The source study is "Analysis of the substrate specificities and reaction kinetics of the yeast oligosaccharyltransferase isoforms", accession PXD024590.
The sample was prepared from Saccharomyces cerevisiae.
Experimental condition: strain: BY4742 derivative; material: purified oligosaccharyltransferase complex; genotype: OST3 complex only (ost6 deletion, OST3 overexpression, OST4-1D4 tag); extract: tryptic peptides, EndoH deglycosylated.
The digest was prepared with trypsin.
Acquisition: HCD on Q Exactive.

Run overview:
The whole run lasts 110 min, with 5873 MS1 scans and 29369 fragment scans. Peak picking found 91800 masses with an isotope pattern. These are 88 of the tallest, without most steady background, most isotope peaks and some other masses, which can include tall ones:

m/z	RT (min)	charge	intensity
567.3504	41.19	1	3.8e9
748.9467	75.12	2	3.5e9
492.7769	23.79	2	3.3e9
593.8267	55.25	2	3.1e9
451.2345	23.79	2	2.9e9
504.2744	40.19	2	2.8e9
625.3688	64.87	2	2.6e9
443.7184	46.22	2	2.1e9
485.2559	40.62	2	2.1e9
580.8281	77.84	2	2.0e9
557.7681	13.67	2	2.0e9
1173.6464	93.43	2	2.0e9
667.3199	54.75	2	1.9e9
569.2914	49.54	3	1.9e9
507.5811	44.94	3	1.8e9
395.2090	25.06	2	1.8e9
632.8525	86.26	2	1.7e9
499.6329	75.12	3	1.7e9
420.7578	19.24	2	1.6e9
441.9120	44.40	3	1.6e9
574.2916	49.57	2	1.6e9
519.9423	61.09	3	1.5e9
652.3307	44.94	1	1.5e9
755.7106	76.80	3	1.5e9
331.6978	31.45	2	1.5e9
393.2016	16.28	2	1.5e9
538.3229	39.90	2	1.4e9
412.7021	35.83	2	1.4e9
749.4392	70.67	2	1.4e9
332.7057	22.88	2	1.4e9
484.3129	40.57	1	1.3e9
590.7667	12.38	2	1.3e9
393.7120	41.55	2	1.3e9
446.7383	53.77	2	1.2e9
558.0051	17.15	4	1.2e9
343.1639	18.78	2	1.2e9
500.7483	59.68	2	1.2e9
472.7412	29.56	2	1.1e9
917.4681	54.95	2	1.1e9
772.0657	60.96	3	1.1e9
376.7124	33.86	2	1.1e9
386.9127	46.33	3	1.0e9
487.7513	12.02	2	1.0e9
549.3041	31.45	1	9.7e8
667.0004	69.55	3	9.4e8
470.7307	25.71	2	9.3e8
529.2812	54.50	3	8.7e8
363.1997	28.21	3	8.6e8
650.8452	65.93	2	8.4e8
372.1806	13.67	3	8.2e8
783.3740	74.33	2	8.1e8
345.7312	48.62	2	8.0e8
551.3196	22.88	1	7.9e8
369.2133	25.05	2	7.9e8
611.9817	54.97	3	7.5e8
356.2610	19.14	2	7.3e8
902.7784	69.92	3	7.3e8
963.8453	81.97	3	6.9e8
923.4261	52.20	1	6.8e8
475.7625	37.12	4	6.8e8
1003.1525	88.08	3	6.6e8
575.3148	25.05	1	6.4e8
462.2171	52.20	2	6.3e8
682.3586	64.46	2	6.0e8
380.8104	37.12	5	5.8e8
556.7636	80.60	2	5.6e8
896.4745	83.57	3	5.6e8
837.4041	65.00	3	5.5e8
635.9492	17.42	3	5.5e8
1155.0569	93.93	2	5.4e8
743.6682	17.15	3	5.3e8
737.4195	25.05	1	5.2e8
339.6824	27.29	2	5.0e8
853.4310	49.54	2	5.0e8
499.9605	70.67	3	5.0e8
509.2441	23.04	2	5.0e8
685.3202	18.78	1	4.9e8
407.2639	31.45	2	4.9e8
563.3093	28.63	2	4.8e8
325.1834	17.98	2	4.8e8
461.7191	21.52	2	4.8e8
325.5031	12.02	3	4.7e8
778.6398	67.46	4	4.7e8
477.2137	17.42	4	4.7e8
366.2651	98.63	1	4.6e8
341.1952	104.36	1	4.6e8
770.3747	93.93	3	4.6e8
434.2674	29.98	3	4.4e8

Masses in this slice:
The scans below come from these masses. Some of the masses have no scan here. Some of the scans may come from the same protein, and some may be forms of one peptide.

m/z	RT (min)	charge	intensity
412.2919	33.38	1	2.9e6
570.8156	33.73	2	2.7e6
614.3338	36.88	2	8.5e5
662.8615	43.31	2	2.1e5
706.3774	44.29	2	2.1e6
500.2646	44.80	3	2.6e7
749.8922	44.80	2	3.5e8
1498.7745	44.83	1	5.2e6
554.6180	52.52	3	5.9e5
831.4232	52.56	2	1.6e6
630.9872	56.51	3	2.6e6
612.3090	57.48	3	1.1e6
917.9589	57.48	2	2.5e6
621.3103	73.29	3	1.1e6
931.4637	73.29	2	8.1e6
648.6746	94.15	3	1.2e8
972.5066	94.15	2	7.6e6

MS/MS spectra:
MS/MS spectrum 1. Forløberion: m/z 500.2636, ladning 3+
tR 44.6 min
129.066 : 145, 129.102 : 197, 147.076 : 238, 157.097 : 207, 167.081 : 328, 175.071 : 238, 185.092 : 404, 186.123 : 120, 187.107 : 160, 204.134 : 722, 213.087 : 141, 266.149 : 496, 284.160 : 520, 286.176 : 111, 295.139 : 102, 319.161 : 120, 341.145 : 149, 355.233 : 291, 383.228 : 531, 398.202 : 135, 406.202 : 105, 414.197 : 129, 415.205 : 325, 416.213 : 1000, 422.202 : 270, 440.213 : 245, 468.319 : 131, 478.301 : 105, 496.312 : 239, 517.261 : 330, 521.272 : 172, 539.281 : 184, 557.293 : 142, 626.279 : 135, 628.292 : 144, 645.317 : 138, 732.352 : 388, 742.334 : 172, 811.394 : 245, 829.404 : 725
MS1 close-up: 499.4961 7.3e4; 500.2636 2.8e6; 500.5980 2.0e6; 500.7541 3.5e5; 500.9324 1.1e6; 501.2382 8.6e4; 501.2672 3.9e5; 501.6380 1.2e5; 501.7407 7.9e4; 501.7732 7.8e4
Ranking:
* SSPSVVLPSQTPDGK 99%
Labelled peaks: y2 (204.134) | y3 (319.161) | y4 (416.213) | y5 (517.261) | y6 (645.317) | y7 (732.352) | y8 (829.404) | y8^2 (415.205) | b2 (175.071) | b6 (557.293) | y1-H2O (129.102) | y2-H2O (186.123) | y2-NH3 (187.107) | y4-H2O (398.202) | y6-NH3 (628.292) | y8-H2O (811.394) | y8-H2O^2 (406.202) | b4-H2O (341.145) | b5-H2O (440.213) | b6-H2O (539.281) | a2 (147.076) | SP-CO internal (157.097) | SP-H2O internal (167.081) | SP internal (185.092) | PD internal (213.087) | PSV-H2O internal (266.149) | PSV internal (284.160) | SVV internal (286.176) | PSVV internal (383.228) | PSQT internal (414.197) | PSVVL internal (496.312) | PSQTPD internal (626.279)

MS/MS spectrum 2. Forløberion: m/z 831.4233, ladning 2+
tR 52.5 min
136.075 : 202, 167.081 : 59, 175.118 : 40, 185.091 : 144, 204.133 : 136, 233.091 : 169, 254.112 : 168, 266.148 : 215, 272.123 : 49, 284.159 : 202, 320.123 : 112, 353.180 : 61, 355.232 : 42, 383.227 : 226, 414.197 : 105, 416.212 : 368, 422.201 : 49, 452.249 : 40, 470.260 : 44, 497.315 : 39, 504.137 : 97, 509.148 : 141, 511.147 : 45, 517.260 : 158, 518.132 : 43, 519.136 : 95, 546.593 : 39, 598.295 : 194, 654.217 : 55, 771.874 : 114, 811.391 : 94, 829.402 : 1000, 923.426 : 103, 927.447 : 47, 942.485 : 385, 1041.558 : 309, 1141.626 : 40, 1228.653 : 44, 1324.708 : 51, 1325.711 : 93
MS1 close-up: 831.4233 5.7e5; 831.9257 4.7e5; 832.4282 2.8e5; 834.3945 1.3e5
Relative to scan 1, this peptide measures about 163.06 Da heavier. The peaks in common include scan 1's y2, y4, y5 and y8.
Ranking:
* YSSPSVVLPSQTPDGK 90%
Labelled peaks: y2 (204.133) | y4 (416.212) | y5 (517.260) | y8 (829.402) | y9 (942.485) | y10 (1041.558) | y13 (1324.708) | y8-H2O (811.391) | b2-H2O (233.091) | b3-H2O (320.123) | SP-H2O internal (167.081) | SP internal (185.091) | SSP-H2O internal (254.112) | PSV-H2O internal (266.148) | SSP internal (272.123) | PSV internal (284.159) | PSVV internal (383.227) | PSQT internal (414.197) | imm(Y) (136.075)

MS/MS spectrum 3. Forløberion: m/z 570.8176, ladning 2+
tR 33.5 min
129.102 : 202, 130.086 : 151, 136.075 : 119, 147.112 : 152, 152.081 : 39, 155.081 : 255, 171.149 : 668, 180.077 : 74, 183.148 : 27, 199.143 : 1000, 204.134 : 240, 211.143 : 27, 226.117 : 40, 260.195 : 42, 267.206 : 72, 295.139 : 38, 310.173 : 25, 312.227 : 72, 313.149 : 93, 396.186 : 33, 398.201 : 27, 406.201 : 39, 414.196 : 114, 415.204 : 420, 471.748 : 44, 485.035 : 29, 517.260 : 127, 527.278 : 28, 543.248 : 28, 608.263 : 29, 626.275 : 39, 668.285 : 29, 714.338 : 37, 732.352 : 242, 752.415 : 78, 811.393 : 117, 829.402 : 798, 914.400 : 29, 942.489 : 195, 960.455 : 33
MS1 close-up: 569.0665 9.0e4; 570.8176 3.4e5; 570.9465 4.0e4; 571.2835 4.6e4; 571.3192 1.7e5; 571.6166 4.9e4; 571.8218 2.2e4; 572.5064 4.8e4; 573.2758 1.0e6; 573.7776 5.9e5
Against scan 1, the neutral mass is about 358.15 Da lighter. Shared peaks include that scan's y2, y5, y7, y8 and y8^2. Moved by the same mass: that scan's b6 to 199.143 (b2 here).
Ranking:
* VVLPSQTPDGK 99%
Labelled peaks: y1 (147.112) | y2 (204.134) | y5 (517.260) | y7 (732.352) | y8 (829.402) | y8^2 (415.204) | y9 (942.489) | y9^2 (471.748) | b2 (199.143) | b3 (312.227) | y1-H2O (129.102) | y1-NH3 (130.086) | y4-H2O (398.201) | y7-H2O (714.338) | y8-H2O (811.393) | y8-H2O^2 (406.201) | a2 (171.149) | LP-CO internal (183.148) | LP internal (211.143) | PSQ-H2O internal (295.139) | PSQ internal (313.149) | PSQT internal (414.196) | PSQTPD internal (626.275)

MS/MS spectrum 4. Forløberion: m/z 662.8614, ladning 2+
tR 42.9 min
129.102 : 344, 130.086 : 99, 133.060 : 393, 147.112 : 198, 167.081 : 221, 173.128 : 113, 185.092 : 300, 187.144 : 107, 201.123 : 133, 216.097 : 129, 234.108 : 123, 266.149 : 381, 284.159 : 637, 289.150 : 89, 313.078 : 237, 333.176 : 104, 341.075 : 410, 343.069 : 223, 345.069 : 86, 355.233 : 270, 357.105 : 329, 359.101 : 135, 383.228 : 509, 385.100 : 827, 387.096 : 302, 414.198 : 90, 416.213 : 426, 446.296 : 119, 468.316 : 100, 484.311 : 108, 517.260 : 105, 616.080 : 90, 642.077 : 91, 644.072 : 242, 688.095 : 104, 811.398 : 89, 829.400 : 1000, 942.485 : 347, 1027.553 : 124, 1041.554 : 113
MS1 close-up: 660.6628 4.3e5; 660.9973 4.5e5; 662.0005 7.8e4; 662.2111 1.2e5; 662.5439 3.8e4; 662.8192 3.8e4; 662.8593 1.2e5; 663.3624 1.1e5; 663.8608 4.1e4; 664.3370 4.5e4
Against scan 1, this peptide measures about 174.06 Da lighter. Recurring here: scan 1's y4, y5 and y8. Moved by the same mass: that scan's b6 to 383.228 (b4 here).
Ranking:
* PSVVLPSQTPDGK 99%
Labelled peaks: y1 (147.112) | y4 (416.213) | y5 (517.260) | y8 (829.400) | y9 (942.485) | y10 (1041.554) | b2 (185.092) | b3 (284.159) | b4 (383.228) | y1-H2O (129.102) | y1-NH3 (130.086) | y8-H2O (811.398) | b2-H2O (167.081) | b3-H2O (266.149) | a4 (355.233) | SQ internal (216.097) | PSQT internal (414.198)

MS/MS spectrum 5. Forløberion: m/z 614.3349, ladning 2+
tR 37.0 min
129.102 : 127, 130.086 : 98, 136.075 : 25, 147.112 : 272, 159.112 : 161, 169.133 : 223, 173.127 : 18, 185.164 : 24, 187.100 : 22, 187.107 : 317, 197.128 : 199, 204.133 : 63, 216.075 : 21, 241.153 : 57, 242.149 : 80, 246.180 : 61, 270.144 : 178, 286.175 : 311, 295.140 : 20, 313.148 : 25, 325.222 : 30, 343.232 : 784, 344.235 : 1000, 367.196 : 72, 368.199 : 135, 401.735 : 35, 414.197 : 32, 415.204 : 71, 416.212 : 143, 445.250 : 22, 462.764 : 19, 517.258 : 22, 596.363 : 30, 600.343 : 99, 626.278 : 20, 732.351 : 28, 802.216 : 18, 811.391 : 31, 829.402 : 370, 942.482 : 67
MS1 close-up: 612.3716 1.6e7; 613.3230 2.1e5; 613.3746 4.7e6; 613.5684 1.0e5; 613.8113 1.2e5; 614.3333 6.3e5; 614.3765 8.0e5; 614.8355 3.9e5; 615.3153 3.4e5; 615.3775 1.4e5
Relative to scan 3, this peptide measures about 87.03 Da heavier. The peaks in common include scan 3's y1, y2, y5, y7, y8, y8^2 and y9. Shifted by that mass: scan 3's b2 to 286.175 (b3 here).
Ranking:
* SVVLPSQTPDGK 99%
Labelled peaks: y1 (147.112) | y2 (204.133) | y4 (416.212) | y5 (517.258) | y7 (732.351) | y8 (829.402) | y8^2 (415.204) | y9 (942.482) | b2 (187.107) | b3 (286.175) | y1-H2O (129.102) | y1-NH3 (130.086) | y8-H2O (811.391) | a2 (159.112) | PSQ-H2O internal (295.140) | PSQ internal (313.148) | PSQT internal (414.197) | PSQTPD internal (626.278)

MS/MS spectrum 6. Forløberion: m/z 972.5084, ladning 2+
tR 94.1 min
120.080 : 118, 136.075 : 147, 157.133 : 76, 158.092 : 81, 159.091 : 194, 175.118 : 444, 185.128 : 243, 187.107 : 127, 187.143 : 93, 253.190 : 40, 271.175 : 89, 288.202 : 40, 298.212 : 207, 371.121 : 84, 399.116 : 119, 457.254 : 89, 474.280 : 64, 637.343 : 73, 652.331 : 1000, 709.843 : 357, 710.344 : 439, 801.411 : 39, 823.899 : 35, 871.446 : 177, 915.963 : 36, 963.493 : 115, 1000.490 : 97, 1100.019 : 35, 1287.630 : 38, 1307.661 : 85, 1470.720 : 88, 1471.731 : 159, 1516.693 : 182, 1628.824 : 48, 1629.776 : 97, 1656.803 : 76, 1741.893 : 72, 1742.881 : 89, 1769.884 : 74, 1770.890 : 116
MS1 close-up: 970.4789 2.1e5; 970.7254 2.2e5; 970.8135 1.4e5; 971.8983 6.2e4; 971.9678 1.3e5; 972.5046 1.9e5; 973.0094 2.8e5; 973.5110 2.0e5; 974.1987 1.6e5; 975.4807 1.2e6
Ranking:
* LALIDDFREAYYWLR 99%
Labelled peaks: y1 (175.118) | y2 (288.202) | y3 (474.280) | y4 (637.343) | y6 (871.446) | y7 (1000.490) | y9^2 (652.331) | y10^2 (709.843) | y12^2 (823.899) | y14^2 (915.963) | b2 (185.128) | b3 (298.212) | b11 (1307.661) | b12 (1470.720) | b13 (1656.803) | b14 (1769.884) | y1-NH3 (158.092) | y2-NH3 (271.175) | y3-NH3 (457.254) | y11-NH3 (1516.693) | y12-NH3 (1629.776) | a2 (157.133) | a14 (1741.893) | precursor-H2O^2 (963.493) | imm(F) (120.080) | imm(Y) (136.075) | imm(W) (159.091) | y10^2+i (710.344) | b14+i (1770.890)

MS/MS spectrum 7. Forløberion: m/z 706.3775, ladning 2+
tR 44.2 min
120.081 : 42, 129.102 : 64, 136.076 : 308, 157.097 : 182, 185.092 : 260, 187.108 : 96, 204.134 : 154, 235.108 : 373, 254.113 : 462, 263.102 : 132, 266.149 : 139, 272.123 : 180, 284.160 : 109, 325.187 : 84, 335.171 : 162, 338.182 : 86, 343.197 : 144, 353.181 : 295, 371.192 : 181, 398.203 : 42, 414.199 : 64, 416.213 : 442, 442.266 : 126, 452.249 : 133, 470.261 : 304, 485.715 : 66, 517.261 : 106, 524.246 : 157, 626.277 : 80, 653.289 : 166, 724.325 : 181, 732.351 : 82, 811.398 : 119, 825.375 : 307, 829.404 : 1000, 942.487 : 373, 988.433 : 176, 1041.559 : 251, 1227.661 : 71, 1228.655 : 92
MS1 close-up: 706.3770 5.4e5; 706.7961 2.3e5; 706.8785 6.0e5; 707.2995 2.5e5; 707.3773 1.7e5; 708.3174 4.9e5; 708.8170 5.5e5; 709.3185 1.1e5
Compared with scan 1, the neutral mass is about 87.03 Da lighter. Shared peaks include scan 1's y2, y4, y5, y7 and y8. Moved by the same mass: that scan's b6 to 470.261 (b5 here).
Ranking:
* SPSVVLPSQTPDGK 99%
Labelled peaks: y2 (204.134) | y4 (416.213) | y5 (517.261) | y7 (732.351) | y8 (829.404) | y9 (942.487) | y10 (1041.559) | y12 (1227.661) | b2 (185.092) | b3 (272.123) | b4 (371.192) | b5 (470.261) | y1-H2O (129.102) | y2-NH3 (187.108) | y4-H2O (398.203) | y8-H2O (811.398) | b3-H2O (254.113) | b4-H2O (353.181) | b5-H2O (452.249) | a2 (157.097) | a4 (343.197) | a5 (442.266) | PSV-H2O internal (266.149) | PSV internal (284.160) | PSQT internal (414.199) | PSQTPD internal (626.277) | y12+i (1228.655)

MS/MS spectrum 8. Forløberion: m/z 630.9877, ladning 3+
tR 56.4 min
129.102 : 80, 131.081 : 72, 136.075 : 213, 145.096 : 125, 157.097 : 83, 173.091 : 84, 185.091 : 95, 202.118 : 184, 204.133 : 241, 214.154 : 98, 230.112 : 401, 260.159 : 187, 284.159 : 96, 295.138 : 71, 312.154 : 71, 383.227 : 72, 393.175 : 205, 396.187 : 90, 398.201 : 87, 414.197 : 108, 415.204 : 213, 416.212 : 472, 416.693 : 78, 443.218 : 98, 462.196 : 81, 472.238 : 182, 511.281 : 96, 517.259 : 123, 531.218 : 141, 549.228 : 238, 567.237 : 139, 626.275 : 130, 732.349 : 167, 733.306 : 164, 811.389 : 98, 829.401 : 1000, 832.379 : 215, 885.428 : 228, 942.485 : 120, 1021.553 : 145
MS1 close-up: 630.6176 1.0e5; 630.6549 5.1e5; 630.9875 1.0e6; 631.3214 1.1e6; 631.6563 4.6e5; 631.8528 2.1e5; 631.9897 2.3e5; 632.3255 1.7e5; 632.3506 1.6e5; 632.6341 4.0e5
Against scan 2, the neutral mass is about 229.11 Da heavier. Recurring here: that scan's y2, y4, y5, y8 and y9.
Ranking:
* [+57.0215]-TAYSSPSVVLPSQTPDGK 70%
* anything else 30%
Labelled peaks: y2 (204.133) | y4 (416.212) | y5 (517.259) | y7 (732.349) | y8 (829.401) | y8^2 (415.204) | y9 (942.485) | b2 (230.112) | b3 (393.175) | b5 (567.237) | y1-H2O (129.102) | y4-H2O (398.201) | y8-H2O (811.389) | b4-H2O (462.196) | b5-H2O (549.228) | b7-H2O (733.306) | b8-H2O (832.379) | a1 (131.081) | a2 (202.118) | SP-CO internal (157.097) | SP internal (185.091) | PSV internal (284.159) | PSVV internal (383.227) | PSQT internal (414.197) | PSQTPD internal (626.275) | imm(Y) (136.075)

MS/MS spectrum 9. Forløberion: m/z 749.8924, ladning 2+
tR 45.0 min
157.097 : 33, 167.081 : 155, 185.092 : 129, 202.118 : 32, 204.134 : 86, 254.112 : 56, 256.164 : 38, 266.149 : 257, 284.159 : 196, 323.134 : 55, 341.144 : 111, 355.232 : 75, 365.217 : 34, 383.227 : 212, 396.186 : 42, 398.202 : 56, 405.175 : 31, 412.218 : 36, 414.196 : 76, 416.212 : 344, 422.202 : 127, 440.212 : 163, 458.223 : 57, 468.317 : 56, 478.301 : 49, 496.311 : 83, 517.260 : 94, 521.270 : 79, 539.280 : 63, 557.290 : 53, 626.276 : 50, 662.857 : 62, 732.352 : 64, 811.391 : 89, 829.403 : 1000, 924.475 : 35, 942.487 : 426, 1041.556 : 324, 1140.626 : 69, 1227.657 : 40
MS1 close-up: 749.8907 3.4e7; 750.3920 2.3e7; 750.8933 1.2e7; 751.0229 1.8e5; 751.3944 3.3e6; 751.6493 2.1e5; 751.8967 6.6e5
Same neutral mass as scan 1, in a different charge state and at about the same time. Shared peaks include scan 1's b6, y2, y4, y5, y7 and y8.
Ranking:
* SSPSVVLPSQTPDGK 99%
Labelled peaks: y2 (204.134) | y4 (416.212) | y5 (517.260) | y7 (732.352) | y8 (829.403) | y9 (942.487) | y10 (1041.556) | y11 (1140.626) | y12 (1227.657) | y13^2 (662.857) | b5 (458.223) | b6 (557.290) | y4-H2O (398.202) | y8-H2O (811.391) | y9-H2O (924.475) | b3-H2O (254.112) | b4-H2O (341.144) | b5-H2O (440.212) | b6-H2O (539.280) | SP-CO internal (157.097) | SP-H2O internal (167.081) | SP internal (185.092) | PSV-H2O internal (266.149) | PSV internal (284.159) | PSVV internal (383.227) | PSQT internal (414.196) | PSVVL internal (496.311) | PSQTPD internal (626.276)

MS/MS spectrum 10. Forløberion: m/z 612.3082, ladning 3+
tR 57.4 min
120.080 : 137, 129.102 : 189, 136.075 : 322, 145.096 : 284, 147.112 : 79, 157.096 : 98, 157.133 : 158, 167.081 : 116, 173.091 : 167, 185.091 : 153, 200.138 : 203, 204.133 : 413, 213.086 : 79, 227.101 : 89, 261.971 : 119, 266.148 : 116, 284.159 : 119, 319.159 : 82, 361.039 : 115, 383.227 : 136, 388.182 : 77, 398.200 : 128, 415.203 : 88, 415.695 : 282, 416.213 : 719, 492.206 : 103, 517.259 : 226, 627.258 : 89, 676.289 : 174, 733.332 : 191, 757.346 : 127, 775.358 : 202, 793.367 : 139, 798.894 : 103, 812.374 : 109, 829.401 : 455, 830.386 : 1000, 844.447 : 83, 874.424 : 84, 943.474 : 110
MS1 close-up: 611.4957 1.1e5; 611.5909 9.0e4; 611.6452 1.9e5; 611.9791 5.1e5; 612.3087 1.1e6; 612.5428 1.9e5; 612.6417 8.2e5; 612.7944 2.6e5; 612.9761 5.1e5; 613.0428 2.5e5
Relative to scan 2, the neutral mass is about 173.07 Da heavier. The peaks in common include scan 2's y2, y4 and y5.
Ranking:
* TAYSSPSVVLPSQ[+0.9840]TPDGK 95%
Labelled peaks: y1 (147.112) | y2 (204.133) | y3 (319.159) | y4 (416.213) | y5 (517.259) | y7 (733.332) | y8 (830.386) | y8^2 (415.695) | y9 (943.474) | b2 (173.091) | b8 (793.367) | y1-H2O (129.102) | y4-H2O (398.200) | y8-H2O (812.374) | b5-H2O (492.206) | b7-H2O (676.289) | b8-H2O (775.358) | b9-H2O (874.424) | a2 (145.096) | SP-CO internal (157.096) | SP-H2O internal (167.081) | SP internal (185.091) | PD internal (213.086) | PSV-H2O internal (266.148) | PSV internal (284.159) | PSVV internal (383.227) | PSQ[+0.9840]TPD internal (627.258) | imm(Y) (136.075)

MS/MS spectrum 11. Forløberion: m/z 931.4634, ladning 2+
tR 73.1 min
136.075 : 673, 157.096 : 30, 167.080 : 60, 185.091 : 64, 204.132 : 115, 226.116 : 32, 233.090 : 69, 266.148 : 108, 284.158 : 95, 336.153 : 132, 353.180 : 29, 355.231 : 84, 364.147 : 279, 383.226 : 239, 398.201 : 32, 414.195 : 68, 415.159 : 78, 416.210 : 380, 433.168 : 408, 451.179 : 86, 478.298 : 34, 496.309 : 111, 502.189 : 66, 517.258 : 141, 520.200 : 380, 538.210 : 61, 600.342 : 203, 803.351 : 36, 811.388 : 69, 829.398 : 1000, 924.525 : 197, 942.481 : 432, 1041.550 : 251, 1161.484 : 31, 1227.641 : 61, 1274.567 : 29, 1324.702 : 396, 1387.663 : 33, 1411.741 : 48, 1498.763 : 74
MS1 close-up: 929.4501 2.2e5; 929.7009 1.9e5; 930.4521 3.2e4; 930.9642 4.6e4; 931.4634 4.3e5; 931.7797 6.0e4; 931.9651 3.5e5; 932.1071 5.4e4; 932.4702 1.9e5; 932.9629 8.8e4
Compared with scan 10, this peptide measures about 27.01 Da heavier. The peaks in common include scan 10's y2, y4 and y5.
Ranking:
* [+27.9949]-TAYSSPSVVLPSQTPDGK 85%
* anything else 15%
Labelled peaks: y2 (204.132) | y4 (416.210) | y5 (517.258) | y8 (829.398) | y9 (942.481) | y10 (1041.550) | y12 (1227.641) | y13 (1324.702) | y14 (1411.741) | y15 (1498.763) | b3 (364.147) | b4 (451.179) | b5 (538.210) | y4-H2O (398.201) | y8-H2O (811.388) | b4-H2O (433.168) | b5-H2O (520.200) | b8-H2O (803.351) | a3 (336.153) | SP-CO internal (157.096) | SP-H2O internal (167.080) | SP internal (185.091) | PSV-H2O internal (266.148) | PSV internal (284.158) | PSVV internal (383.226) | PSQT internal (414.195) | PSVVL internal (496.309) | imm(Y) (136.075)

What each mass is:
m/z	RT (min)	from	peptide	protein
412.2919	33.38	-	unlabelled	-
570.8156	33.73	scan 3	VVLPSQTPDGK	STT3
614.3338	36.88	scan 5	SVVLPSQTPDGK	STT3
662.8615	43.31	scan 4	PSVVLPSQTPDGK	STT3
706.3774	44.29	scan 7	SPSVVLPSQTPDGK	STT3
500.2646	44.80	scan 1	SSPSVVLPSQTPDGK	STT3
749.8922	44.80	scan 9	SSPSVVLPSQTPDGK	STT3
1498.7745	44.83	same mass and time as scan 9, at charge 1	SSPSVVLPSQTPDGK	STT3
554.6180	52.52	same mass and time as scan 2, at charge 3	YSSPSVVLPSQTPDGK	STT3
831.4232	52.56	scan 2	YSSPSVVLPSQTPDGK	STT3
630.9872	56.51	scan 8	[+57.0215]-TAYSSPSVVLPSQTPDGK (uncertain)	STT3, if the peptide is right
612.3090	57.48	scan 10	TAYSSPSVVLPSQ[+0.9840]TPDGK	STT3
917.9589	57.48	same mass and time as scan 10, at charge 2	TAYSSPSVVLPSQ[+0.9840]TPDGK	STT3
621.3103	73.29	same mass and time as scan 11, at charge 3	[+27.9949]-TAYSSPSVVLPSQTPDGK	STT3
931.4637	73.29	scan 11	[+27.9949]-TAYSSPSVVLPSQTPDGK	STT3
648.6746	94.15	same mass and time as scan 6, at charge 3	LALIDDFREAYYWLR	STT3
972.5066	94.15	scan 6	LALIDDFREAYYWLR	STT3

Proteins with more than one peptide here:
- Scans 1, 2, 3, 4, 5, 6, 7, 9, 10 and 11: 8 peptides of Dolichyl-diphosphooligosaccharide--protein glycosyltransferase subunit STT3 (STT3, P39007). These scans cover residues 472-504 of its 718 residues. Scan 8 may belong here too.